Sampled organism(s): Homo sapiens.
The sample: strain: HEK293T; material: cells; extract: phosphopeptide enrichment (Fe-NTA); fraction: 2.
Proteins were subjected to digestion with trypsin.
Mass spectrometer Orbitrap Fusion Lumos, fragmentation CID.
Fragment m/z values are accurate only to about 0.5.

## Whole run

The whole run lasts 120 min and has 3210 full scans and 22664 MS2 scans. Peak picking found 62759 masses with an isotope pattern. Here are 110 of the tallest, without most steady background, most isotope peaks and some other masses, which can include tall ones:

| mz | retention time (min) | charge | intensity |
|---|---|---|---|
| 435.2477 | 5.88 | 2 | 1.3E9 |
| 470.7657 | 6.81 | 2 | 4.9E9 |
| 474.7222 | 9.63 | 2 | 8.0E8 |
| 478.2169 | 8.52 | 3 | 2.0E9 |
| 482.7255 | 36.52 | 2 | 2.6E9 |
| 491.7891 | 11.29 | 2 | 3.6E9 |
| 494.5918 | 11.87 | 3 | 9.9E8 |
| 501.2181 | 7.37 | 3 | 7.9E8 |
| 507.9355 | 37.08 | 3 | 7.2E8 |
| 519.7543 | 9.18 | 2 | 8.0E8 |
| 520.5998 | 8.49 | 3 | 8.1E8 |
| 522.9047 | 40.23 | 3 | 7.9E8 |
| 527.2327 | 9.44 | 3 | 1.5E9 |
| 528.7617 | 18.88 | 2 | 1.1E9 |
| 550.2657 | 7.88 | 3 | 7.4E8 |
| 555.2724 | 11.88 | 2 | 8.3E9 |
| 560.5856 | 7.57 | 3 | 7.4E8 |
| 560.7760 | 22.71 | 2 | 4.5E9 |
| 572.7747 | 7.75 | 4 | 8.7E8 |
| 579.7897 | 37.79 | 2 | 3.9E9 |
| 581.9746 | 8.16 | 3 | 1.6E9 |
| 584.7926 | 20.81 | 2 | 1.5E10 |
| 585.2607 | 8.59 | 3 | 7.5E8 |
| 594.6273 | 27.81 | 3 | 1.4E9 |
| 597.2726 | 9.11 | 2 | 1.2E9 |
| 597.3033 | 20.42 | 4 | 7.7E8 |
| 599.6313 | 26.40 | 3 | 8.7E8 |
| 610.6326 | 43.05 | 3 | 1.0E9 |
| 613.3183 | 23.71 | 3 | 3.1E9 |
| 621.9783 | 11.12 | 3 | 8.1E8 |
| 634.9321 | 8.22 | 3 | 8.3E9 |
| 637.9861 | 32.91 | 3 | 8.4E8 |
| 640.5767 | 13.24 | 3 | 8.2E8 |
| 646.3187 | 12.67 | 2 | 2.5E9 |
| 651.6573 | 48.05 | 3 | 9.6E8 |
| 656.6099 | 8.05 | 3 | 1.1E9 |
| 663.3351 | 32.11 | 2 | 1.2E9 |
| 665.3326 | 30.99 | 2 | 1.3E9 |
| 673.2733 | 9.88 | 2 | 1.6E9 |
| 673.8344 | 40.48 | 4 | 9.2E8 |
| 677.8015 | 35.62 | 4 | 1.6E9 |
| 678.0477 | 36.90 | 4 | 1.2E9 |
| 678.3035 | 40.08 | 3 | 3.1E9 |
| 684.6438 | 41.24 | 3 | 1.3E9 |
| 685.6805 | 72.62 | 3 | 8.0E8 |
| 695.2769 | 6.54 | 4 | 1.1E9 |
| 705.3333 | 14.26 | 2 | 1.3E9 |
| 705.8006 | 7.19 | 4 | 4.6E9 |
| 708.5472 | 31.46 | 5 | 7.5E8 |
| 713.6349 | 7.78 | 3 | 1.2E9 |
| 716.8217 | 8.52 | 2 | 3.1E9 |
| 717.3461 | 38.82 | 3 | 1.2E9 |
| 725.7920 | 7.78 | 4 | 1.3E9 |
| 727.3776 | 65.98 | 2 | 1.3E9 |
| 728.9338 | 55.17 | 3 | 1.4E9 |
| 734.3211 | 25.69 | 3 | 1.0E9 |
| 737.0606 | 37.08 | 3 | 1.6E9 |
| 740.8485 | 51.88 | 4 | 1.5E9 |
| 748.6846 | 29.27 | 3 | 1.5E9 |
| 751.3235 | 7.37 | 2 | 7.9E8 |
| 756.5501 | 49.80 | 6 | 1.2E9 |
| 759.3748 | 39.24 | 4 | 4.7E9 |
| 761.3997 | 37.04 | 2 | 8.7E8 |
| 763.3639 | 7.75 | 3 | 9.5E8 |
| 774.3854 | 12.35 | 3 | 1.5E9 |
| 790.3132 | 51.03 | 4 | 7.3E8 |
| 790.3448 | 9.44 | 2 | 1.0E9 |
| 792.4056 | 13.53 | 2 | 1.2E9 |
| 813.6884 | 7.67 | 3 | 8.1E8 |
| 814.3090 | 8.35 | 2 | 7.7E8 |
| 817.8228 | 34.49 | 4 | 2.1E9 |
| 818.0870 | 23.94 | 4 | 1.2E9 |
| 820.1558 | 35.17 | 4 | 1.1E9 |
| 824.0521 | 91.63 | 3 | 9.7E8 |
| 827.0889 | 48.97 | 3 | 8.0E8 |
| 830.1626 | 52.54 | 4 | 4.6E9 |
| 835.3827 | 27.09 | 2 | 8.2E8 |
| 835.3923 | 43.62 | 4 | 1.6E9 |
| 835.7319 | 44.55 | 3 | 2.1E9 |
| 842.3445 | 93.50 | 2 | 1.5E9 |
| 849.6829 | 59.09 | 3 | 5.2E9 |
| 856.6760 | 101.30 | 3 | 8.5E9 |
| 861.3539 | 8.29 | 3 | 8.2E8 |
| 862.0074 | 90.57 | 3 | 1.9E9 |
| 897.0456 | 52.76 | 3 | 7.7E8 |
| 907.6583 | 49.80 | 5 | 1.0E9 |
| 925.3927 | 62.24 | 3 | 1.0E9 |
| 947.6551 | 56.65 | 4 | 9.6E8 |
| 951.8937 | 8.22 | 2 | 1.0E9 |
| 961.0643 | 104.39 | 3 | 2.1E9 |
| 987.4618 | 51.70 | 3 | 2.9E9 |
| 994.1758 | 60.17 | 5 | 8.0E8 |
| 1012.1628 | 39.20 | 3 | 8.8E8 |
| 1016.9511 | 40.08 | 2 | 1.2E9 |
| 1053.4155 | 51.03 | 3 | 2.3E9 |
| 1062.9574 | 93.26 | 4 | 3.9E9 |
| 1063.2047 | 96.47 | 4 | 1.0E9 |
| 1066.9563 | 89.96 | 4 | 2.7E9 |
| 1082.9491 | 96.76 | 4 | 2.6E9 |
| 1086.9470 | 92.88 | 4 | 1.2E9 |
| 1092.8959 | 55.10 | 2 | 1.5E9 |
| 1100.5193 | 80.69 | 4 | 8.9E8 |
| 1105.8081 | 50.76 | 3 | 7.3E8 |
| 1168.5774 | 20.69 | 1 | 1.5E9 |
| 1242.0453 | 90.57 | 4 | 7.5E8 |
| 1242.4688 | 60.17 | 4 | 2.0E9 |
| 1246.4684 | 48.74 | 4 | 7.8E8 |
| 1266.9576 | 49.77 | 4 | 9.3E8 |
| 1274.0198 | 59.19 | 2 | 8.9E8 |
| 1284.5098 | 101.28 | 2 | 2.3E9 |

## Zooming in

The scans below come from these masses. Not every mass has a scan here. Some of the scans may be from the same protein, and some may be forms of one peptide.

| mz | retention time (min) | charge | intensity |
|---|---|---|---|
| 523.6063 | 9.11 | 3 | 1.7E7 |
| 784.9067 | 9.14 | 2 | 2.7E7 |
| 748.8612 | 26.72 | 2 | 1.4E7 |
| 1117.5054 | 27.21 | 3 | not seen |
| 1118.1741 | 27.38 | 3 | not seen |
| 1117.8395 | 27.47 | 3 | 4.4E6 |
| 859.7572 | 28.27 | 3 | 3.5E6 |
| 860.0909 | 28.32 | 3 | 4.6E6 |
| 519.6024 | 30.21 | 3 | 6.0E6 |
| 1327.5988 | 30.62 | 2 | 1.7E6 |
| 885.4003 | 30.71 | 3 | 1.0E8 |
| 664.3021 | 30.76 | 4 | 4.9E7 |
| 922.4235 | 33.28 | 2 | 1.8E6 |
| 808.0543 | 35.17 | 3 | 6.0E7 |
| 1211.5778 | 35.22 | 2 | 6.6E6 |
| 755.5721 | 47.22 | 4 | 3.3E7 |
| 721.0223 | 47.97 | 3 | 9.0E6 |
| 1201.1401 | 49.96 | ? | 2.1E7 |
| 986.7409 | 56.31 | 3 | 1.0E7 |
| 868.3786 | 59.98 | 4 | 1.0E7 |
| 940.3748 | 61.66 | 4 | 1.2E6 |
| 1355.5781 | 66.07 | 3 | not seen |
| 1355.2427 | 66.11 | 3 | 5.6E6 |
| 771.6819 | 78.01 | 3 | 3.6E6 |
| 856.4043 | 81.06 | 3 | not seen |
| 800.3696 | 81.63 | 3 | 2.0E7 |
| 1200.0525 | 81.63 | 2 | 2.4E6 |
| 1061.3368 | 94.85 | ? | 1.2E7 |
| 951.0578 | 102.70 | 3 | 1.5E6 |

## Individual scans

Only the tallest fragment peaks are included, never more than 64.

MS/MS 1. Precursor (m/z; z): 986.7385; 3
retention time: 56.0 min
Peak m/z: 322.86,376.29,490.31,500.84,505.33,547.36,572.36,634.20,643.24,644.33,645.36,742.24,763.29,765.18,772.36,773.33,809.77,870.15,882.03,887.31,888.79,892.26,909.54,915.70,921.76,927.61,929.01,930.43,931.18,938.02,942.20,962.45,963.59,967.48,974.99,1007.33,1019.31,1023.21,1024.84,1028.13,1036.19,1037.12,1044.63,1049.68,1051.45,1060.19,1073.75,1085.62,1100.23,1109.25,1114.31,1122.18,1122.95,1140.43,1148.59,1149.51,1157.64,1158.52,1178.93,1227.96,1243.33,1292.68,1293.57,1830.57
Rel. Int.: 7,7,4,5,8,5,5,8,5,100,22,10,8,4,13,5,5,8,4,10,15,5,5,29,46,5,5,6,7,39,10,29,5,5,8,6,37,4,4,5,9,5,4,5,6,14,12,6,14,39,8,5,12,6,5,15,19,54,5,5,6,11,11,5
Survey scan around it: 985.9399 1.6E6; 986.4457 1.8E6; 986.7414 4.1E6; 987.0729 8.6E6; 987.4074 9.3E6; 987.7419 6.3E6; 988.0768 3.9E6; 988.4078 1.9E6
Explained peaks:
  322.86 y5(2+)
  376.29 y1
  490.31 y3
  500.84 y9(2+)
  547.36 y4
  644.33 y5
  645.36 y5 isotope
  763.29 y14-18(2+)
  772.36 y7 or y14(2+)
  809.77 b15-98(2+)
  887.31 y8
  915.70 b16(2+)
  942.20 y17(2+)
  1036.19 b18(2+)
  1109.25 b21-98(2+)
  1157.64 b22-98(2+) or b21(2+)
  1243.33 b10
Peptide: [TMT6plex]-C[Carbamidomethyl]SSSSGGGS[Phospho]S[Phospho]GDEDGLELDGAPGGGK[TMT6plex]
Est. probability: 0.20
Alternatives: [TMT6plex]-C[Carbamidomethyl]SSSS[Phospho]GGGS[Phospho]SGDEDGLELDGAPGGGK[TMT6plex] [0.10]; [TMT6plex]-C[Carbamidomethyl]SSSS[Phospho]GGGSS[Phospho]GDEDGLELDGAPGGGK[TMT6plex] [0.10]; [TMT6plex]-C[Carbamidomethyl]SSS[Phospho]S[Phospho]GGGSSGDEDGLELDGAPGGGK[TMT6plex] [0.10]; something else [0.50]
These differ only in where the modification sits.
From: Protein RCC2 (RCC2, Q9P258), if the peptide is right

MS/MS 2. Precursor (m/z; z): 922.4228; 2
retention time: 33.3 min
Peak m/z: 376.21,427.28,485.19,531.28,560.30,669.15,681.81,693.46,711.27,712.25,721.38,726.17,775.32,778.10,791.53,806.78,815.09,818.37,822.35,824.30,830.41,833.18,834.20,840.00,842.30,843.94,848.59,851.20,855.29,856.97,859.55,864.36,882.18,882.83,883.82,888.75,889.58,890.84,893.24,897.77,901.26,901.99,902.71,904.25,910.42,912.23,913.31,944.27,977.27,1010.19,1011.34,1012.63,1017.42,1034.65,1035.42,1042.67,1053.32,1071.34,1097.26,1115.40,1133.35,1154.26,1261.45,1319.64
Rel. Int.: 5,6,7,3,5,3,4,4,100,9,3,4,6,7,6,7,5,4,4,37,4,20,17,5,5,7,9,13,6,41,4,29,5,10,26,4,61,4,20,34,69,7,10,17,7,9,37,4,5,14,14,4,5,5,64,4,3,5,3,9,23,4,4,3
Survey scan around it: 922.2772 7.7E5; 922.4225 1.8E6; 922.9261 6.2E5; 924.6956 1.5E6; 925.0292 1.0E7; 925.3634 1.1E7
Explained peaks:
  427.28 b3-98
  485.19 y5
  711.27 y7
  712.25 y7 isotope
  830.41 b6
  833.18 b7-98
  1035.42 b9-98
  1053.32 y11-18
  1071.34 y11
  1115.40 b9-18
  1133.35 b9
  1261.45 b11-98
  1319.64 y13
Peptide: [TMT6plex]-AGS[Phospho]FTGTSDPEAAPAR
Est. probability: 0.80
Alternatives: [TMT6plex]-AGSFT[Phospho]GTSDPEAAPAR [0.05]
These differ only in where the modification sits.
From: Centrosomal protein of 170 kDa protein B (CEP170B, Q9Y4F5)

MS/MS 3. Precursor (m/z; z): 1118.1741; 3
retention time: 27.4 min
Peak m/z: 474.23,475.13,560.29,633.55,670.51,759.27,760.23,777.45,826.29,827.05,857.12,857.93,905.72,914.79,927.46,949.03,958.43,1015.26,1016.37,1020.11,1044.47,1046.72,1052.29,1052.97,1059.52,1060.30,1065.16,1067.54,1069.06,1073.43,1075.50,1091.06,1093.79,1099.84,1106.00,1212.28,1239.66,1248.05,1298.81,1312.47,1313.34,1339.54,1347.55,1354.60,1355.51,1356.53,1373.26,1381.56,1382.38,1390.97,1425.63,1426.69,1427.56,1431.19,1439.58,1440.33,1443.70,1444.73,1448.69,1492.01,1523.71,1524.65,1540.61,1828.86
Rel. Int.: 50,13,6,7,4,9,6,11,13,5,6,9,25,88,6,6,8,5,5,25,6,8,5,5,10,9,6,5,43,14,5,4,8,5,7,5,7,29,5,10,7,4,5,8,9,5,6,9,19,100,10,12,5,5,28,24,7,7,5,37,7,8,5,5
Explained peaks:
  474.23 b2
  475.13 b2 isotope
  759.27 y7-98
  914.79 b15(2+)
  927.46 b6
  1248.05 b22(2+)
  1339.54 y12
  1382.38 y26-18(2+)
  1390.97 y26(2+)
  1425.63 y14-98
  1439.58 y27(2+)
  1492.01 b27-98(2+)
  1523.71 y14
  1524.65 y14 isotope
  1828.86 b15
Peptide: [TMT6plex]-EDPQ[Deamidated]ARPLEGSSSEDSPPEGQAPPS[Phospho]HSPR selected as M+1
Est. probability: 0.40
Alternatives: [TMT6plex]-EDPQARPLEGSSSEDSPPEGQAPPSHS[Phospho]PR selected as M+2 [0.20]; [TMT6plex]-EDPQARPLEGSSSEDS[Phospho]PPEGQAPPSHSPR selected as M+2 [0.10]; [TMT6plex]-EDPQARPLEGSSSEDSPPEGQAPPS[Phospho]HSPR selected as M+2 [0.05]; something else [0.25]
From: General transcription factor 3C polypeptide 1 (GTF3C1, Q12789), if the peptide is right

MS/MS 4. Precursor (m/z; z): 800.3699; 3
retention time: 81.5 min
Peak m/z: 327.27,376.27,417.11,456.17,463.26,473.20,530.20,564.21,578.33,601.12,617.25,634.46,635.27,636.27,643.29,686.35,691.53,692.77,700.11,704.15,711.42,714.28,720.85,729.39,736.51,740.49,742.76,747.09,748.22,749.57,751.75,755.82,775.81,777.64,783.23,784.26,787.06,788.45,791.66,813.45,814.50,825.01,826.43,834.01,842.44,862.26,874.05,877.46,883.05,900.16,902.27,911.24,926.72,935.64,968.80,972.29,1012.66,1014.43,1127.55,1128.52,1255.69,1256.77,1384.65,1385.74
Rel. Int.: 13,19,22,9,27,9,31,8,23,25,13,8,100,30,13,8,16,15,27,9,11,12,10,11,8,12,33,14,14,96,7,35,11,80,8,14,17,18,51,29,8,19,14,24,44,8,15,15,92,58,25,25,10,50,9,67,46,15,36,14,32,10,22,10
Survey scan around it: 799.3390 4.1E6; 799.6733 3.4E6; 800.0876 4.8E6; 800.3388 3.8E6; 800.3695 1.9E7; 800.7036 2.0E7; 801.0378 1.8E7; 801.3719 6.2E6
Explained peaks:
  376.27 y1
  417.11 b4
  463.26 y2
  530.20 b5
  578.33 y3
  601.12 b6
  617.25 y4-18
  634.46 y9-18(2+)
  635.27 y4
  636.27 y4 isotope
  643.29 y9(2+)
  686.35 b13(2+)
  720.85 b14-98(2+)
  740.49 y11-18(2+)
  742.76 y19(3+)
  749.57 y11(2+)
  777.64 b15-98(2+)
  826.43 b15(2+)
  834.01 b16-98(2+) or y13-17(2+)
  842.44 y13(2+)
  862.26 b17-98(2+)
  874.05 b16-18(2+)
  883.05 b16(2+)
  900.16 y14(2+)
  902.27 b9
  911.24 b17(2+)
  935.64 y15(2+)
  968.80 b18(2+)
  1012.66 b19(2+)
Peptide: [Acetyl]-MEGGLADGEPDRTS[Phospho]LLGDSK[TMT6plex]
Est. probability: 0.80
Alternatives: [Acetyl]-MEGGLADGEPDRT[Phospho]SLLGDSK[TMT6plex] [0.20]
These differ only in where the modification sits.
From: Oxysterol-binding protein-related protein 8 (OSBPL8, Q9BZF1)

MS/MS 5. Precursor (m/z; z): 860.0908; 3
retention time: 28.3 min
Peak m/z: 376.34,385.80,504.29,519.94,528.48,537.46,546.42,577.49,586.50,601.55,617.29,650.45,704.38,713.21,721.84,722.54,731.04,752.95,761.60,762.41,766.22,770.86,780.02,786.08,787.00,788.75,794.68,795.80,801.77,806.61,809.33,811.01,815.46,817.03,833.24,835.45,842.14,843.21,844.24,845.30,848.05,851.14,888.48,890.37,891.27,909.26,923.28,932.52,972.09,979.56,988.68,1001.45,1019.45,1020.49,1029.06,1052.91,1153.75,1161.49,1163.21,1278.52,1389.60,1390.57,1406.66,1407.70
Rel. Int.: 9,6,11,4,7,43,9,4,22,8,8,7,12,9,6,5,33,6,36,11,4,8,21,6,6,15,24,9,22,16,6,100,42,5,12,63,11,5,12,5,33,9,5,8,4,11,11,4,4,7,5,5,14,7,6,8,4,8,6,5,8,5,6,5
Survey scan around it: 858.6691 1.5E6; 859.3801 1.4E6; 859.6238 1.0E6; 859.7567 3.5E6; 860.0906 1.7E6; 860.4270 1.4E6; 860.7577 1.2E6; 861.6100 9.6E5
Explained peaks:
  376.34 y1
  385.80 b3-98(2+)
  504.29 y2
  537.46 b6-98(2+)
  586.50 b6(2+)
  601.55 b7-98(2+)
  617.29 y3
  650.45 b7(2+)
  704.38 y4
  713.21 b9-18(2+)
  722.54 b9(2+)
  731.04 b10-98(2+)
  761.60 y12(2+) or y5
  770.86 b10-18(2+)
  780.02 b10(2+)
  835.45 b11-18(2+)
  844.24 b11(2+)
  888.48 b13-98(2+)
  890.37 y6
  891.27 y6 isotope
  909.26 b12(2+)
  988.68 b15-98(2+)
  1001.45 y7-18
  1019.45 y7
  1020.49 y7 isotope
  1052.91 b16-98(2+)
  1278.52 y10
  1389.60 y11-17
  1390.57 y11-17 isotope
  1406.66 y11
  1407.70 y11 isotope
Peptide: [TMT6plex]-K[TMT6plex]NS[Phospho]STDQGSDEEGSLQK[TMT6plex] selected as M+1
Est. probability: 0.65
Alternatives: [TMT6plex]-K[TMT6plex]NSS[Phospho]TDQGSDEEGSLQK[TMT6plex] selected as M+1 [0.20]; [TMT6plex]-K[TMT6plex]NSST[Phospho]DQGSDEEGSLQK[TMT6plex] selected as M+1 [0.10]
These differ only in where the modification sits.
From: General transcription factor 3C polypeptide 1 (GTF3C1, Q12789)

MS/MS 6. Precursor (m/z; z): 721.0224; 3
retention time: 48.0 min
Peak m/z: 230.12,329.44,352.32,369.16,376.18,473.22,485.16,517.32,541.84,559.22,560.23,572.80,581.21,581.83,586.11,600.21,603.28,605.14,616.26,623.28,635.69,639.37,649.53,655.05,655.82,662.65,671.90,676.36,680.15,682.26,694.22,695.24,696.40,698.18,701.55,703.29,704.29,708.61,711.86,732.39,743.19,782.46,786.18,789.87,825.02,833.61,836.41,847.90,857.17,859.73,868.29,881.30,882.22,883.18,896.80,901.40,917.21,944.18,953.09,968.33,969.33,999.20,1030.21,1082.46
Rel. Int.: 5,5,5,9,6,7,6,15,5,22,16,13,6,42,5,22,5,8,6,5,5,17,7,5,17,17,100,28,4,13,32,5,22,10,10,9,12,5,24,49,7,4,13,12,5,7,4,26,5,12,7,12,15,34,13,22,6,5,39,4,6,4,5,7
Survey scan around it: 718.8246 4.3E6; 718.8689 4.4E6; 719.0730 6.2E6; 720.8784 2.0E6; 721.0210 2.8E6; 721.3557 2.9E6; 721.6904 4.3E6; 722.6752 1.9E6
Explained peaks:
  369.16 y3
  485.16 b3-98
  517.32 y7(2+)
  581.83 y8(2+)
  600.21 b4-98
  639.37 y9(2+)
  676.36 y6
  694.22 b9-98(2+)
  698.18 b4
  704.29 y10(2+)
  732.39 y11(2+)
  789.87 y12(2+)
  847.90 b12-98(2+)
  896.80 b13-98(2+) or b12(2+)
  901.40 b7-98
  999.20 b7
Peptide: [TMT6plex]-DAS[Phospho]DGEDEK[TMT6plex]PPLPPR
Est. probability: 0.99
Alternatives: nothing close
From: Phosphatidylinositol 3,4,5-trisphosphate 5-phosphatase 2 (INPPL1, O15357)

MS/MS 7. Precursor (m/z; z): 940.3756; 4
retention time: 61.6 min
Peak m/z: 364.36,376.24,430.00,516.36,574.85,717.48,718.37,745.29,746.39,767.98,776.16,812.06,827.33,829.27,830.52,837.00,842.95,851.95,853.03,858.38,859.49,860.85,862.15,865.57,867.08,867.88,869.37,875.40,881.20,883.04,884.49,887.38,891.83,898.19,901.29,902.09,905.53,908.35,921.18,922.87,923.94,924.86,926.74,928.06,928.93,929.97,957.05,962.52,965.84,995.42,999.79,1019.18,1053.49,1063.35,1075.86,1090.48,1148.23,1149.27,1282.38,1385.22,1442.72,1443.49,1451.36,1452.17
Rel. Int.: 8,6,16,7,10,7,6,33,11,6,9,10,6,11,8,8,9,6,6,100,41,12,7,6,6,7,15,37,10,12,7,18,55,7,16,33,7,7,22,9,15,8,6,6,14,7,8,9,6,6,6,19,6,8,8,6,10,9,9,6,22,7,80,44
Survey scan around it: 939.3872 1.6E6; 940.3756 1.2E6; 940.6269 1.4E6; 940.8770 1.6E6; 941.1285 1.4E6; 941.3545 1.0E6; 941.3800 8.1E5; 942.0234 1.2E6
Explained peaks:
  516.36 b4
  574.85 y9(2+)
  745.29 b7
  746.39 b7 isotope
  776.16 y6
  858.38 b8
  859.49 b8 isotope
  965.84 y16-18(2+)
  1019.18 y8
  1075.86 y18(2+)
  1148.23 y9
  1149.27 y9 isotope
  1451.36 y24(2+)
Peptide: [TMT6plex]-GASAATGIPLES[Phospho]DEDSNDNDNDIENENC[Carbamidomethyl]MHTN
Est. probability: 0.65
Alternatives: [TMT6plex]-GASAATGIPLESDEDS[Phospho]NDNDNDIENENC[Carbamidomethyl]MHTN [0.25]; something else [0.10]
These differ only in where the modification sits.
From: Ubiquitin carboxyl-terminal hydrolase 15 (USP15, Q9Y4E8)

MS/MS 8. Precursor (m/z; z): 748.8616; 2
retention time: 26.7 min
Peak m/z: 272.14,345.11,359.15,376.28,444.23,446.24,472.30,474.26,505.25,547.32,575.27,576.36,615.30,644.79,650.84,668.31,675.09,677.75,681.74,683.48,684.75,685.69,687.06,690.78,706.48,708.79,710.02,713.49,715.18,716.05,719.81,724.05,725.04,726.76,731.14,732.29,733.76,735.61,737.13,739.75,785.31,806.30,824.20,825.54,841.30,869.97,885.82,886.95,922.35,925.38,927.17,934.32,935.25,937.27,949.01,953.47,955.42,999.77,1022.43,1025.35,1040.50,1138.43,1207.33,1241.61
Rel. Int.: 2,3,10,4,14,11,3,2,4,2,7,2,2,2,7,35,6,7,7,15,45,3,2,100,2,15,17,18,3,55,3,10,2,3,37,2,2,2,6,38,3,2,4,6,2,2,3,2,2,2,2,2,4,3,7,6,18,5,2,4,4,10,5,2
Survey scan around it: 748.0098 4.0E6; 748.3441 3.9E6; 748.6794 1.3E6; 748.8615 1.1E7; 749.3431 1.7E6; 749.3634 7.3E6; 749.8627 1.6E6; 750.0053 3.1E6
Explained peaks:
  272.14 y2
  359.15 y3
  446.24 b2
  472.30 y4
  547.32 a3
  575.27 b3
  576.36 b3 isotope
  668.31 y6
  739.75 prec-18(2+)
  922.35 y8
  953.47 y9-98
  1025.35 b7
  1040.50 b8-98
  1138.43 b8
Peptide: [TMT6plex]-TDESS[Phospho]PVLSPR
Est. probability: 0.80
Alternatives: [TMT6plex]-TDES[Phospho]SPVLSPR [0.15]
These differ only in where the modification sits.
From: Centrosomal protein POC5 (POC5, Q8NA72)

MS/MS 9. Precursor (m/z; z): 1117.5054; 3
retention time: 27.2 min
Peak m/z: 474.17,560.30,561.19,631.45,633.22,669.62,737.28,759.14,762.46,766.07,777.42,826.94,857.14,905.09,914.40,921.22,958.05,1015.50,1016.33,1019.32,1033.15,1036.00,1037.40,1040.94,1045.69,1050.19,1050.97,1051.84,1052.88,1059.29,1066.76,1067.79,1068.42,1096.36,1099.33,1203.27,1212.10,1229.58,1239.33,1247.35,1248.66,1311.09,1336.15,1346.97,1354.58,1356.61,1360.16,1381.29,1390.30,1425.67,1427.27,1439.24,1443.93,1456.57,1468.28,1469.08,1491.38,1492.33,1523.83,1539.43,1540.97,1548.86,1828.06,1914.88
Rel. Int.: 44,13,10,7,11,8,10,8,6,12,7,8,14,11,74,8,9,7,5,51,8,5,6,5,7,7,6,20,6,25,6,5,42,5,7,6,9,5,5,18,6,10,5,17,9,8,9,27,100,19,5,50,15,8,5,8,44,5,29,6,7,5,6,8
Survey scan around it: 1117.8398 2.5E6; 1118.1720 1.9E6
Explained peaks:
  474.17 b2
  633.22 b9(2+)
  759.14 y7-98
  762.46 y14(2+)
  857.14 b14(2+) or y7
  914.40 b15(2+)
  958.05 b16(2+)
  1015.50 y10-98
  1016.33 y10-98 isotope
  1096.36 y10-17
  1212.10 b21(2+)
  1248.66 b9-17
  1390.30 y27-98(2+) or y26(2+)
  1425.67 y14-98
  1439.24 y27(2+)
  1456.57 b26(2+)
  1491.38 b27-98(2+)
  1523.83 y14
  1914.88 b16
Peptide: [TMT6plex]-EDPQARPLEGSSSEDSPPEGQAPPSHS[Phospho]PR
Est. probability: 0.85
Alternatives: [TMT6plex]-EDPQARPLEGSSSEDSPPEGQAPPS[Phospho]HSPR [0.05]
These differ only in where the modification sits.
From: General transcription factor 3C polypeptide 1 (GTF3C1, Q12789)

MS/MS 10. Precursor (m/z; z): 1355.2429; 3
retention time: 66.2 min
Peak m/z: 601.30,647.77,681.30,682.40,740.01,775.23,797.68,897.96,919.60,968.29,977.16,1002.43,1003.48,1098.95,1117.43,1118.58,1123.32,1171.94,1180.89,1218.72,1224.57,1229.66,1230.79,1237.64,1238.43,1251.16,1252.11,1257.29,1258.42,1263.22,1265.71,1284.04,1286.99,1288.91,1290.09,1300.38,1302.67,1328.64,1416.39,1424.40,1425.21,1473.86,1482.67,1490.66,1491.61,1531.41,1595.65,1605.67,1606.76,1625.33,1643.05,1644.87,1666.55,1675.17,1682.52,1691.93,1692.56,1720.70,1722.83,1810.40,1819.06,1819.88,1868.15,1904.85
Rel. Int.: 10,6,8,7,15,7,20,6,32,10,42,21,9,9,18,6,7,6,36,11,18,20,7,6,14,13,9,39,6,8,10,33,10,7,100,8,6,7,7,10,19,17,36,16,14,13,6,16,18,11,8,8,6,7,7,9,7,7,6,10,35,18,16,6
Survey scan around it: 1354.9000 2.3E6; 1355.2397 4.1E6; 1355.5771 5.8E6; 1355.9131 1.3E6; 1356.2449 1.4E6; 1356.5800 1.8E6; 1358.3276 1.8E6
Explained peaks:
  647.77 b9(2+)
  740.01 b11-98(2+)
  775.23 y7
  797.68 b12-98(2+)
  919.60 b14-98(2+)
  968.29 b14(2+)
  977.16 b15-98(2+)
  1002.43 y9
  1098.95 b16-17(2+) or b16-18(2+)
  1117.43 y10
  1118.58 y10 isotope
  1123.32 b17-98(2+)
  1171.94 b17(2+)
  1180.89 b18-98(2+) or y30-98(3+)
  1229.66 b18(2+)
  1238.43 b19-98(2+)
  1286.99 b19(2+)
  1302.67 b20-98(2+)
  1416.39 b21(2+)
  1424.40 b22-98(2+)
  1473.86 b22(2+)
  1490.66 y13
  1491.61 y13 isotope
  1531.41 b23(2+) or b24-98(2+)
  1595.65 b25-98(2+)
  1605.67 y14
  1606.76 y14 isotope
  1644.87 b25(2+)
  1682.52 y28-18(2+)
  1691.93 y28(2+) or b12
  1692.56 b26-18(2+)
  1722.83 b13-98
  1810.40 y30-18(2+)
  1819.06 y30(2+)
  1868.15 y31(2+)
Peptide: [TMT6plex]-VPVRPPQQYS[Phospho]DDEDDYEDDEEDDVQNTNSALR selected as M+1
Est. probability: 0.99
Alternatives: nothing close
From: Ubiquitin carboxyl-terminal hydrolase BAP1 (BAP1, Q92560)

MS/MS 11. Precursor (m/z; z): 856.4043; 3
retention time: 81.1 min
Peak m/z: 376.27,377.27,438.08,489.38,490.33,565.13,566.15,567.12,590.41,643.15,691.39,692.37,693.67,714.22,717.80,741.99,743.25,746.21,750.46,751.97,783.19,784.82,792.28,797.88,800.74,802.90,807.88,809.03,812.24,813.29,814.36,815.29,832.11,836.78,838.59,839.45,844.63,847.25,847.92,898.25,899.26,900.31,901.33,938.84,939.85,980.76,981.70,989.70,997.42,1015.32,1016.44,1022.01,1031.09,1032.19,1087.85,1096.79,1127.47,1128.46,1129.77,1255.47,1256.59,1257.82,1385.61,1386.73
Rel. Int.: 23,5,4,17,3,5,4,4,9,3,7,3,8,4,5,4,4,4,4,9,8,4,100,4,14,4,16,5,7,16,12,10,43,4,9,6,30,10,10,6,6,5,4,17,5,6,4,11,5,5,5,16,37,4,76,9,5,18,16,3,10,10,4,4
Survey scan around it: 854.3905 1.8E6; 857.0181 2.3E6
Explained peaks:
  376.27 y1
  377.27 y1 isotope
  489.38 y2
  490.33 y2 isotope
  590.41 y3
  746.21 b4
  751.97 b11-98(2+)
  792.28 b11-18(2+)
  797.88 y11(2+)
  800.74 b11(2+)
  938.84 b13(2+)
  989.70 b14(2+)
  1031.09 b15-18(2+)
  1087.85 b16-18(2+)
  1096.79 y7 or b16(2+)
  1255.47 b8
Peptide: [TMT6plex]-EEEELNDS[Phospho]SEELYTTIK[TMT6plex]
Est. probability: 0.70
Alternatives: [TMT6plex]-EEEELNDSS[Phospho]EELYTTIK[TMT6plex] [0.20]
These differ only in where the modification sits.
From: PR domain zinc finger protein 2 (PRDM2, Q13029)

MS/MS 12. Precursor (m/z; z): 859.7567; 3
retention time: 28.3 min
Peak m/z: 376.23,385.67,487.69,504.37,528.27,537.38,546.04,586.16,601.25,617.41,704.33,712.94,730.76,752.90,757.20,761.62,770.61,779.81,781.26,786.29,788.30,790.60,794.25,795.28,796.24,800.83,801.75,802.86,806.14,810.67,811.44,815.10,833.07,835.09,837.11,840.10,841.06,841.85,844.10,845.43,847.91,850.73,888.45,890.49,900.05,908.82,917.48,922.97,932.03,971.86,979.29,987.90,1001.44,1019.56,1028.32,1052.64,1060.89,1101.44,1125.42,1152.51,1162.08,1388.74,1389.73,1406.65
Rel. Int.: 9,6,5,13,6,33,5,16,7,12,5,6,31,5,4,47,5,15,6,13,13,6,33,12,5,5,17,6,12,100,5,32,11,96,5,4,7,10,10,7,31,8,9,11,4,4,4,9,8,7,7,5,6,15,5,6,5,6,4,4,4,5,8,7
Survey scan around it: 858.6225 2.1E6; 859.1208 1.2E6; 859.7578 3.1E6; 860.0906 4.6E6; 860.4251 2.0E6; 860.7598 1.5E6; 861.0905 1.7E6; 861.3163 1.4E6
Explained peaks:
  376.23 y1
  385.67 b3-98(2+)
  504.37 y2
  537.38 b6-98(2+)
  586.16 b6(2+)
  601.25 b7-98(2+)
  617.41 y3
  730.76 b10-98(2+)
  761.62 y12(2+) or y5
  779.81 b10(2+)
  888.45 b13-98(2+)
  890.49 y6
  908.82 b12(2+)
  932.03 b14-98(2+)
  1019.56 y7
  1052.64 b16-98(2+)
  1101.44 b16(2+)
  1389.73 y11-17
  1406.65 y11
Peptide: [TMT6plex]-K[TMT6plex]NS[Phospho]STDQGSDEEGSLQK[TMT6plex]
Est. probability: 0.60
Alternatives: [TMT6plex]-K[TMT6plex]NSST[Phospho]DQGSDEEGSLQK[TMT6plex] [0.20]; [TMT6plex]-K[TMT6plex]NSS[Phospho]TDQGSDEEGSLQK[TMT6plex] [0.15]
These differ only in where the modification sits.
From: General transcription factor 3C polypeptide 1 (GTF3C1, Q12789)

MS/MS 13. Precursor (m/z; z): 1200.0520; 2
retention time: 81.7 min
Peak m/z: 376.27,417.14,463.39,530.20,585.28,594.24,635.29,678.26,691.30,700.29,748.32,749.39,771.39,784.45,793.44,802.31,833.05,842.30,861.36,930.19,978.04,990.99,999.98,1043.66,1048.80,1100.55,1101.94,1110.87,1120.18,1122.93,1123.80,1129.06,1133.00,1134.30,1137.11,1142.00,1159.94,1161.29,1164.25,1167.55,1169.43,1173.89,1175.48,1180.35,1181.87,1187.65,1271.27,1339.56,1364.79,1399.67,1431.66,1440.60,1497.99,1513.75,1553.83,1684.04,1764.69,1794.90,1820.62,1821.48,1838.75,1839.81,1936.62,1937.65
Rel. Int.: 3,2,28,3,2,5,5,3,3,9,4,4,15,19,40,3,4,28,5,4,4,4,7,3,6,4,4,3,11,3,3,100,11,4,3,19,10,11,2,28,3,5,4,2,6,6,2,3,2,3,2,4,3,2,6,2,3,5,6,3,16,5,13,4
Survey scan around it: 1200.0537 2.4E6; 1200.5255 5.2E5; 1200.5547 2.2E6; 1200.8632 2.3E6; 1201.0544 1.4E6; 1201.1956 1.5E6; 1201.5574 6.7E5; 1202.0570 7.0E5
Explained peaks:
  376.27 y1
  417.14 b4
  463.39 y2
  530.20 b5
  635.29 y4
  700.29 y11-98(2+)
  748.32 y5
  793.44 y13-98(2+)
  842.30 y13(2+)
  861.36 y6
  999.98 y18-98(2+)
  1187.65 y9-98
  1399.67 y11-98
  1440.60 b14-98
  1553.83 b15-98
  1764.69 b16
  1838.75 b18-98
  1839.81 b18-98 isotope
  1936.62 b18
  1937.65 b18 isotope
Peptide: [Acetyl]-MEGGLADGEPDRTS[Phospho]LLGDSK[TMT6plex]
Est. probability: 0.75
Alternatives: [Acetyl]-MEGGLADGEPDRT[Phospho]SLLGDSK[TMT6plex] [0.25]
These differ only in where the modification sits.
From: Oxysterol-binding protein-related protein 8 (OSBPL8, Q9BZF1)

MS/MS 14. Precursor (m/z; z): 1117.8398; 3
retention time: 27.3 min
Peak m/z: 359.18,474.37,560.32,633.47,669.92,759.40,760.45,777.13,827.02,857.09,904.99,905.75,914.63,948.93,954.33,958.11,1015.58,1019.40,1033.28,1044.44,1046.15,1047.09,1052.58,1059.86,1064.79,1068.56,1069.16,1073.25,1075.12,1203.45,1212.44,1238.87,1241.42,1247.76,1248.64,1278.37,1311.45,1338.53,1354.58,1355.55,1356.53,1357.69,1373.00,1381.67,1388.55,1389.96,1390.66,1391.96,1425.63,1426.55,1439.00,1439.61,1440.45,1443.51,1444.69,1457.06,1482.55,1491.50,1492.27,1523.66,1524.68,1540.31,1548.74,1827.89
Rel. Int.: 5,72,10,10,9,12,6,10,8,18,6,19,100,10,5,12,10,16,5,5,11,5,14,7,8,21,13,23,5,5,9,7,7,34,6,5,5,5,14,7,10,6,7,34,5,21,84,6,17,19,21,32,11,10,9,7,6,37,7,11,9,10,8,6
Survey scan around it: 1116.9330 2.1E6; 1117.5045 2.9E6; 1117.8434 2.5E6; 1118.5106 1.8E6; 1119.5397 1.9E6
Explained peaks:
  359.18 b1
  474.37 b2
  633.47 b9(2+)
  669.92 y13-98(2+)
  759.40 y7-98
  857.09 b14(2+)
  914.63 b15(2+)
  948.93 b16-18(2+)
  958.11 b16(2+)
  1046.15 b18-18(2+)
  1212.44 b21(2+)
  1241.42 y12-98
  1247.76 b22(2+)
  1338.53 y13-98
  1381.67 y26-18(2+) or a11
  1388.55 b25(2+)
  1390.66 y26(2+)
  1425.63 y14-98
  1426.55 y14-98 isotope
  1439.61 y27(2+)
  1457.06 b26(2+)
  1491.50 b27-98(2+)
  1523.66 y14
  1524.68 y14 isotope
  1540.31 b27(2+)
  1827.89 b15
Peptide: [TMT6plex]-EDPQARPLEGSSSEDSPPEGQAPPSHS[Phospho]PR selected as M+1
Est. probability: 0.85
Alternatives: [TMT6plex]-EDPQARPLEGSSSEDSPPEGQAPPS[Phospho]HSPR selected as M+1 [0.10]; [TMT6plex]-EDPQARPLEGSSSEDS[Phospho]PPEGQAPPSHSPR selected as M+1 [0.05]
These differ only in where the modification sits.
From: General transcription factor 3C polypeptide 1 (GTF3C1, Q12789)

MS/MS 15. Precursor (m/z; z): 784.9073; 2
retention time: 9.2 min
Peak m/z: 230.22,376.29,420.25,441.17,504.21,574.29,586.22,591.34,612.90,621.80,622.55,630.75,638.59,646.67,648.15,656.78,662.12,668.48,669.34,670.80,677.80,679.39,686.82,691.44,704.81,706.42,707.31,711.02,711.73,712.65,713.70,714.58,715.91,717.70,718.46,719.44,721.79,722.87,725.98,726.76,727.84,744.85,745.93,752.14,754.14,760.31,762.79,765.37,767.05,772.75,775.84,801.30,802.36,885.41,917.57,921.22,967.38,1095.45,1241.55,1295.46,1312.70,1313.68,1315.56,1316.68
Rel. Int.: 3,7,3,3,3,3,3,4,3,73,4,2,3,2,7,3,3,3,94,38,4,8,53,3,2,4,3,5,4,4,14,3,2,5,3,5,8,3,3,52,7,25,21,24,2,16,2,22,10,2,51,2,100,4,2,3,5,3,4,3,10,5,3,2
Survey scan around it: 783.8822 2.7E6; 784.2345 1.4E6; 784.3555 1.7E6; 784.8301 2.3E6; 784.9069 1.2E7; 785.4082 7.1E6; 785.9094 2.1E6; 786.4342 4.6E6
Explained peaks:
  376.29 y1
  504.21 y2
  574.29 y3-17
  586.22 b3
  591.34 y3
  621.80 y8-98(2+)
  648.15 y4
  669.34 b4-98
  670.80 y8(2+)
  679.39 y9-98(2+)
  767.05 b4
  775.84 prec-18(2+)
  802.36 y6
  885.41 y7-98
  921.22 b6
  967.38 b8-98
  1095.45 b9-98
Peptide: [Acetyl]-ADK[TMT6plex]T[Phospho]PGGSQK[TMT6plex]
Est. probability: 0.99
Alternatives: nothing close
From: U2 snRNP-associated SURP motif-containing protein (U2SURP, O15042)

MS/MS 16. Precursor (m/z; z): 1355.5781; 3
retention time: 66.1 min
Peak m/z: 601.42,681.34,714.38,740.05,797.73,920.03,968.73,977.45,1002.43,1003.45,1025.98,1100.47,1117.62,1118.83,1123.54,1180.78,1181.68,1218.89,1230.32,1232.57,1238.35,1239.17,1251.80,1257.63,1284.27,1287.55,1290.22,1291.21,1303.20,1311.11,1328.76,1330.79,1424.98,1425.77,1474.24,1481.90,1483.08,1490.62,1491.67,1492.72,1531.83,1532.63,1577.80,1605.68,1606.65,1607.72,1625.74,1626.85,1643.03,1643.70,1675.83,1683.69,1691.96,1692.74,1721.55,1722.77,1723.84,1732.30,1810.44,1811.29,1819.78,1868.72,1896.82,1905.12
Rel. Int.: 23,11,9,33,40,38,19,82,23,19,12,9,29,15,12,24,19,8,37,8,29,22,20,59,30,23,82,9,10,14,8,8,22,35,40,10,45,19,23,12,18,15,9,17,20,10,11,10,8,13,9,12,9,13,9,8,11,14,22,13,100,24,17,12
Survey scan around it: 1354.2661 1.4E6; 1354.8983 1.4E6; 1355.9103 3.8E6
Explained peaks:
  681.34 b4 or y12(2+)
  740.05 b11-98(2+)
  797.73 b12-98(2+)
  968.73 b14(2+)
  977.45 b15-98(2+)
  1002.43 y9
  1025.98 b15(2+)
  1100.47 y10-17
  1117.62 y10
  1232.57 y11
  1238.35 b19-98(2+)
  1424.98 b22-98(2+)
  1481.90 y25-98(2+) or b23-98(2+)
  1490.62 y13
  1605.68 y14
  1606.65 y14 isotope
  1643.03 y27(2+) or y28-98(2+)
  1691.96 y28(2+) or b12
  1692.74 b26-18(2+)
  1810.44 y30-18(2+)
Peptide: [TMT6plex]-VPVRPPQQYS[Phospho]DDEDDYEDDEEDDVQNTNSALR selected as M+2
Est. probability: 0.90
Alternatives: nothing close
From: Ubiquitin carboxyl-terminal hydrolase BAP1 (BAP1, Q92560)

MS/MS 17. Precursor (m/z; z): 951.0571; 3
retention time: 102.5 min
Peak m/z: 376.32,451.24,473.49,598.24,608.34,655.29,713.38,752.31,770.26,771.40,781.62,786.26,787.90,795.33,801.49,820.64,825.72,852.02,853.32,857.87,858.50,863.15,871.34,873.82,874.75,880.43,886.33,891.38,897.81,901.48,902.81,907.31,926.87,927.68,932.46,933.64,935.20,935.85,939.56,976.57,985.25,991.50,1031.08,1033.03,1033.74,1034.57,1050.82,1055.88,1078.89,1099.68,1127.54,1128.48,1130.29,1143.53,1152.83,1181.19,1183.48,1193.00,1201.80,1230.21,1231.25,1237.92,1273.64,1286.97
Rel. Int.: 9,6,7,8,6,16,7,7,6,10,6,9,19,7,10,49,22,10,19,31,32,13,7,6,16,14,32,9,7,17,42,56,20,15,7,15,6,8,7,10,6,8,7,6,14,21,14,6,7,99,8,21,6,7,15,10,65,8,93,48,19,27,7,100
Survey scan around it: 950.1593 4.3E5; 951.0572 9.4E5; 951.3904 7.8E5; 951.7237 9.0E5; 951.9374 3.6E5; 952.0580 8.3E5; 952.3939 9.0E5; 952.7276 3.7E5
Explained peaks:
  376.32 b5(2+)
  451.24 y4
  598.24 y5
  770.26 b11(2+)
  891.38 b13(2+)
  901.48 y8
  926.87 b15-98(2+)
  1078.89 b18-98(2+)
  1127.54 b18(2+)
Peptide: [TMT6plex]-DPDGHS[Phospho]MS[Phospho]LPLLQGLSSEFDSDD
Est. probability: 0.40
Alternatives: [TMT6plex]-DPDGHSMS[Phospho]LPLLQGLS[Phospho]SEFDSDD [0.05]; something else [0.55]
These differ only in where the modification sits.
From: Uncharacterized protein C11orf42 (C11orf42, Q8N5U0), if the peptide is right

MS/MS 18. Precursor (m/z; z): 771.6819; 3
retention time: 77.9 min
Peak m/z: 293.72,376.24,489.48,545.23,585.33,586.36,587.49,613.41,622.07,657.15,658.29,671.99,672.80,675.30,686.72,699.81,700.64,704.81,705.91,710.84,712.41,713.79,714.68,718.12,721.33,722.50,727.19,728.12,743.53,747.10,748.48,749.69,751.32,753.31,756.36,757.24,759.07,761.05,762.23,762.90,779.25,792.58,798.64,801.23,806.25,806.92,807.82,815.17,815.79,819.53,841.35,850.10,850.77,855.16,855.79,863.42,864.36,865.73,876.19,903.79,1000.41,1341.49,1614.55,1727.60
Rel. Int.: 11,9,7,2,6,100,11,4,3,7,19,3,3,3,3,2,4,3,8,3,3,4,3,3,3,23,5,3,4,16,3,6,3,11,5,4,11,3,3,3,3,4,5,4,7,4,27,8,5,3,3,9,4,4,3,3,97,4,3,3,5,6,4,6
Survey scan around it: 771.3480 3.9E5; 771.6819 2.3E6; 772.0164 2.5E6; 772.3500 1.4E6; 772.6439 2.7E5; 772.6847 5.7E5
Explained peaks:
  293.72 y3(2+)
  376.24 y1
  489.48 y2
  586.36 y3
  587.49 y3 isotope
  613.41 b3-98
  756.36 y5
  779.25 b11(2+)
  807.82 b12(2+)
  815.17 b13-98(2+)
  864.36 b13(2+)
  1000.41 b6
  1341.49 b9
  1614.55 b12
  1727.60 b13
Peptide: [TMT6plex]-S[Phospho]S[Phospho]FSSDPDESEGIPLK[TMT6plex]
Est. probability: 0.30
Alternatives: [TMT6plex]-SS[Phospho]FSS[Phospho]DPDESEGIPLK[TMT6plex] [0.25]; [TMT6plex]-SS[Phospho]FS[Phospho]SDPDESEGIPLK[TMT6plex] [0.10]; [TMT6plex]-S[Phospho]SFSS[Phospho]DPDESEGIPLK[TMT6plex] [0.10]; something else [0.25]
These differ only in where the modification sits.
From: Isoform Short of Proliferation marker protein Ki-67 (MKI67, P46013-2), if the peptide is right

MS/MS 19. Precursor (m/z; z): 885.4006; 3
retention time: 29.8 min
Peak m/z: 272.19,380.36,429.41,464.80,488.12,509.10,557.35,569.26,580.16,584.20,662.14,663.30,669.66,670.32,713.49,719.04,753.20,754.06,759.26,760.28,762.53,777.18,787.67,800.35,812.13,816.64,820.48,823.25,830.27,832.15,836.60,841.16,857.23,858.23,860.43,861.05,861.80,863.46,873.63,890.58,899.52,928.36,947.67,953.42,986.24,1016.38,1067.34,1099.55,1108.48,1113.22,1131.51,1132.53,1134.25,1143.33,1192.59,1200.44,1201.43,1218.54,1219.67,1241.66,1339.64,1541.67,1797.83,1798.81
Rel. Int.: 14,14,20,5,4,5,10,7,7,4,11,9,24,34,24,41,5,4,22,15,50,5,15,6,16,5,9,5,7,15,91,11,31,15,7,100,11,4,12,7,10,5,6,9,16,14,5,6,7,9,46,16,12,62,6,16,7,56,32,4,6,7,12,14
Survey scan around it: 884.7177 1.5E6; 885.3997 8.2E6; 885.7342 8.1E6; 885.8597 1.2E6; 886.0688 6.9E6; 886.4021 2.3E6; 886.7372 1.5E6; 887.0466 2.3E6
Explained peaks:
  272.19 y2
  380.36 y7-98(2+)
  429.41 y7(2+)
  464.80 y8(2+)
  557.35 y10(2+) or y16-98(3+)
  569.26 b3
  662.14 y6-98 or y12-17(2+)
  670.32 y12(2+)
  713.49 b5 or y14-98(2+)
  719.04 y13(2+)
  759.26 y7-98
  762.53 y14(2+)
  800.35 b6
  830.27 y8-98
  857.23 y7
  858.23 y7 isotope
  890.58 b16-18(2+)
  899.52 b16(2+)
  928.36 y8
  1016.38 b8
  1113.22 y10
  1131.51 b9
  1132.53 b9 isotope
  1143.33 b21-98(2+)
  1200.44 b10-18
  1201.43 b10-18 isotope
  1218.54 b10
  1219.67 b10 isotope
  1241.66 y12-98
  1339.64 y12
  1541.67 b13
  1797.83 b16
  1798.81 b16 isotope
Peptide: [TMT6plex]-PLEGSSSEDSPPEGQAPPSHS[Phospho]PR
Est. probability: 0.95
Alternatives: nothing close
From: General transcription factor 3C polypeptide 1 (GTF3C1, Q12789)

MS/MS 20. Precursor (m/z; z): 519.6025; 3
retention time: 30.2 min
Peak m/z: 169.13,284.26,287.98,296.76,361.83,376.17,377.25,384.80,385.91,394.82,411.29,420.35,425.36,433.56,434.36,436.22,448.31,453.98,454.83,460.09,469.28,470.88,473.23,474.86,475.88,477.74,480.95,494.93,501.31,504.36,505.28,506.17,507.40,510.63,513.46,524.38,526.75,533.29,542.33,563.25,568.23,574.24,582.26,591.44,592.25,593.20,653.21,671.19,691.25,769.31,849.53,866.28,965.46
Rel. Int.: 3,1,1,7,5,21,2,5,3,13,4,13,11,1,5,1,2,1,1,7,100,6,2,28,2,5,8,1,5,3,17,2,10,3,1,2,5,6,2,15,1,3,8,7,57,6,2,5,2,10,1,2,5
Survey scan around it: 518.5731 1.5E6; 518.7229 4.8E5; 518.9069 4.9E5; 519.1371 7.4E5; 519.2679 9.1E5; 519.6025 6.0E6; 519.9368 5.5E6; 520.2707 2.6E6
Explained peaks:
  296.76 y3(2+)
  376.17 y1
  377.25 y1 isotope
  384.80 b6-98(2+)
  394.82 y5(2+)
  434.36 b7-98(2+)
  477.74 b8-98(2+)
  501.31 b3
  505.28 y2
  506.17 y2 isotope
  526.75 b8(2+)
  574.24 y3-18
  582.26 b9-18(2+)
  591.44 b9(2+)
  592.25 y3
  593.20 y3 isotope
  769.31 b5
  965.46 b7
Peptide: [TMT6plex]-VGDST[Phospho]PVSEK[TMT6plex]
Est. probability: 0.70
Alternatives: [TMT6plex]-VGDS[Phospho]TPVSEK[TMT6plex] [0.30]
These differ only in where the modification sits.
From: Golgi reassembly-stacking protein 2 (GORASP2, Q9H8Y8)

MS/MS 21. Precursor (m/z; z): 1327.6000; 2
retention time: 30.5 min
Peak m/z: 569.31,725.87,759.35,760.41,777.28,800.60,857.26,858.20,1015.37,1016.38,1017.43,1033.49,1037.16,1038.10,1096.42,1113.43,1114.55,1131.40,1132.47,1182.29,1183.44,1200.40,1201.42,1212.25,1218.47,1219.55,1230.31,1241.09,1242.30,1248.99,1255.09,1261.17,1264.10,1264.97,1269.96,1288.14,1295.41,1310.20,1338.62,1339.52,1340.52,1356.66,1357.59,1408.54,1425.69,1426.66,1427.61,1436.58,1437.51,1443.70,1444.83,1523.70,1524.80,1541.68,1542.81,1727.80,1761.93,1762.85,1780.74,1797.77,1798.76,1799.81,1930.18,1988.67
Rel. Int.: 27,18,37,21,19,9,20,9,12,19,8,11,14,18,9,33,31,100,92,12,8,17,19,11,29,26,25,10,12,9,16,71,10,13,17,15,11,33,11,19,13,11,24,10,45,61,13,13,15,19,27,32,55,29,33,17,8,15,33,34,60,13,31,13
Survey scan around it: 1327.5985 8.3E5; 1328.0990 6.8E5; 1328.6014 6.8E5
Same neutral mass as scan 19, in a different charge state. The peaks in common include scan 19's b8, b9, b10, b13, b16, y7, y10 and y12.
Explained peaks:
  569.31 b3
  759.35 y7-98
  800.60 b6
  857.26 y7
  858.20 y7 isotope
  1015.37 y10-98
  1016.38 b8
  1017.43 b8 isotope
  1096.42 y10-17
  1113.43 y10
  1131.40 b9
  1200.40 b10-18
  1218.47 b10
  1219.55 b10 isotope
  1242.30 y11
  1338.62 y13-98
  1339.52 y12
  1340.52 y12 isotope
  1425.69 y14-98
  1436.58 y13
  1523.70 y14
  1541.68 b13
  1542.81 b13 isotope
  1780.74 b16-17
  1797.77 b16
Peptide: [TMT6plex]-PLEGSSSEDSPPEGQAPPSHS[Phospho]PR
Est. probability: 0.80
Alternatives: [TMT6plex]-PLEGSSSEDSPPEGQAPPS[Phospho]HSPR [0.20]
These differ only in where the modification sits.
From: General transcription factor 3C polypeptide 1 (GTF3C1, Q12789)

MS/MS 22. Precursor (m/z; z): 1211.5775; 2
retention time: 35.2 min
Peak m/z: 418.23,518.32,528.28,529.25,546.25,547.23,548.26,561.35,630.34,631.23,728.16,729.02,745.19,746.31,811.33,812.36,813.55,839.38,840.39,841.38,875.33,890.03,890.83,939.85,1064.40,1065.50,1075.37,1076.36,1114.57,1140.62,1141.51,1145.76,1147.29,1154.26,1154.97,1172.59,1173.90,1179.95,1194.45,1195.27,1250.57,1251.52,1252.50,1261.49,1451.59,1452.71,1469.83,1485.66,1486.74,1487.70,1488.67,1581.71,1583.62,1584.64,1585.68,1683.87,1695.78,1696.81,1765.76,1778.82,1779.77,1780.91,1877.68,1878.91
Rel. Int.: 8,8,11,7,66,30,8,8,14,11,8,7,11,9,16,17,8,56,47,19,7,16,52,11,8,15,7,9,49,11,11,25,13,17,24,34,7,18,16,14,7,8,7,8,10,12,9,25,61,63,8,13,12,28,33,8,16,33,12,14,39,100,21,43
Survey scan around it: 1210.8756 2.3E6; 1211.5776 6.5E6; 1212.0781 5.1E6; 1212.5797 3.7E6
Explained peaks:
  418.23 b2
  518.32 a3
  528.28 b3-18
  546.25 b3
  547.23 b3 isotope
  561.35 y3
  630.34 y4-98
  728.16 y4
  745.19 y5-98
  811.33 a6
  839.38 b6
  890.03 y15-98(2+)
  890.83 y14(2+)
  1064.40 b8
  1172.59 y8
  1250.57 b10
  1485.66 y12-98
  1486.74 y11
  1487.70 y11 isotope
  1583.62 y12
  1584.64 y13-98
  1585.68 y13-98 isotope
  1778.82 y15-98
  1779.77 y14
Peptide: [TMT6plex]-TSQPPVPQGEAEEDS[Phospho]QGK[TMT6plex]
Est. probability: 0.99
Alternatives: nothing close
From: General transcription factor 3C polypeptide 1 (GTF3C1, Q12789)

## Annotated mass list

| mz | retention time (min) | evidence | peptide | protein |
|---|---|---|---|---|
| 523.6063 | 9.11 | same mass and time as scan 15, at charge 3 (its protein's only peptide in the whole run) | [Acetyl]-ADK[TMT6plex]T[Phospho]PGGSQK[TMT6plex] | U2SURP (rests on one peptide) |
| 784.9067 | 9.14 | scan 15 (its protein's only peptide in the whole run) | [Acetyl]-ADK[TMT6plex]T[Phospho]PGGSQK[TMT6plex] | U2SURP (rests on one peptide) |
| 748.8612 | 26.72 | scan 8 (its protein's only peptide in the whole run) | [TMT6plex]-TDESS[Phospho]PVLSPR (site uncertain) | POC5 (rests on one peptide) |
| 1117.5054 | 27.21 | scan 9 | [TMT6plex]-EDPQARPLEGSSSEDSPPEGQAPPSHS[Phospho]PR (site uncertain) | GTF3C1 |
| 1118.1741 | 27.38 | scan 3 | [TMT6plex]-EDPQ[Deamidated]ARPLEGSSSEDSPPEGQAPPS[Phospho]HSPR selected as M+1 (only a guess) | GTF3C1, if the peptide is right |
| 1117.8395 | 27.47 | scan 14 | [TMT6plex]-EDPQARPLEGSSSEDSPPEGQAPPSHS[Phospho]PR selected as M+1 (site uncertain) | GTF3C1 |
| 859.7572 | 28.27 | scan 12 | [TMT6plex]-K[TMT6plex]NS[Phospho]STDQGSDEEGSLQK[TMT6plex] (site uncertain) | GTF3C1 |
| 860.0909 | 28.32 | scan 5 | [TMT6plex]-K[TMT6plex]NS[Phospho]STDQGSDEEGSLQK[TMT6plex] selected as M+1 (site uncertain) | GTF3C1 |
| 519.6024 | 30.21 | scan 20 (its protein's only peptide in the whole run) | [TMT6plex]-VGDST[Phospho]PVSEK[TMT6plex] (site uncertain) | GORASP2 (rests on one peptide) |
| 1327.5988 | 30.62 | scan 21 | [TMT6plex]-PLEGSSSEDSPPEGQAPPSHS[Phospho]PR (site uncertain) | GTF3C1 |
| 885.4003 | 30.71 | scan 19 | [TMT6plex]-PLEGSSSEDSPPEGQAPPSHS[Phospho]PR | GTF3C1 |
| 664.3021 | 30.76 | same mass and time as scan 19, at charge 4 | [TMT6plex]-PLEGSSSEDSPPEGQAPPSHS[Phospho]PR | GTF3C1 |
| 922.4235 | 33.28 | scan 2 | [TMT6plex]-AGS[Phospho]FTGTSDPEAAPAR (site uncertain) | CEP170B |
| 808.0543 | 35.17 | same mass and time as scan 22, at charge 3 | [TMT6plex]-TSQPPVPQGEAEEDS[Phospho]QGK[TMT6plex] | GTF3C1 |
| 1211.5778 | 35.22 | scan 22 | [TMT6plex]-TSQPPVPQGEAEEDS[Phospho]QGK[TMT6plex] | GTF3C1 |
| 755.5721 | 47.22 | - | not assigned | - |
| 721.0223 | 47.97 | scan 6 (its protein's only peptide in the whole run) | [TMT6plex]-DAS[Phospho]DGEDEK[TMT6plex]PPLPPR | INPPL1 (rests on one peptide) |
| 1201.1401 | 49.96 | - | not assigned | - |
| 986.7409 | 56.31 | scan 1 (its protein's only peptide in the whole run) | [TMT6plex]-C[Carbamidomethyl]SSSSGGGS[Phospho]S[Phospho]GDEDGLELDGAPGGGK[TMT6plex] (only a guess) | RCC2, if the peptide is right (rests on one peptide) |
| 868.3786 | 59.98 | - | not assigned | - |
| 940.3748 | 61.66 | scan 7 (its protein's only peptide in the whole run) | [TMT6plex]-GASAATGIPLES[Phospho]DEDSNDNDNDIENENC[Carbamidomethyl]MHTN (site uncertain) | USP15 (rests on one peptide) |
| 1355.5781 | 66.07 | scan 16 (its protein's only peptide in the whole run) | [TMT6plex]-VPVRPPQQYS[Phospho]DDEDDYEDDEEDDVQNTNSALR selected as M+2 | BAP1 (rests on one peptide) |
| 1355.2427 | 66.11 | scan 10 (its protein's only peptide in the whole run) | [TMT6plex]-VPVRPPQQYS[Phospho]DDEDDYEDDEEDDVQNTNSALR selected as M+1 | BAP1 (rests on one peptide) |
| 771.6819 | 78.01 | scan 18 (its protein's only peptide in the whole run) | [TMT6plex]-S[Phospho]S[Phospho]FSSDPDESEGIPLK[TMT6plex] (only a guess) | MKI67, if the peptide is right (rests on one peptide) |
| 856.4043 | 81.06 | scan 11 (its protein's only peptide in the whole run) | [TMT6plex]-EEEELNDS[Phospho]SEELYTTIK[TMT6plex] (site uncertain) | PRDM2 (rests on one peptide) |
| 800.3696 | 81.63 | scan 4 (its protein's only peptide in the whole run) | [Acetyl]-MEGGLADGEPDRTS[Phospho]LLGDSK[TMT6plex] (site uncertain) | OSBPL8 (rests on one peptide) |
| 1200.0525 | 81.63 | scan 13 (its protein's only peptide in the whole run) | [Acetyl]-MEGGLADGEPDRTS[Phospho]LLGDSK[TMT6plex] (site uncertain) | OSBPL8 (rests on one peptide) |
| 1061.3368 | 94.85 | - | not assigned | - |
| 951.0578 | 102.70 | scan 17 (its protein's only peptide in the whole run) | [TMT6plex]-DPDGHS[Phospho]MS[Phospho]LPLLQGLSSEFDSDD (only a guess) | C11orf42, if the peptide is right (rests on one peptide) |

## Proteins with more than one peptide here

- Scans 5, 9, 12, 14, 19, 21 and 22: 4 peptides of General transcription factor 3C polypeptide 1 (GTF3C1, Q12789). These scans cover residues 725-742, 1060-1076 and 1830-1858 of its 2109 residues. Scan 3 may belong here too.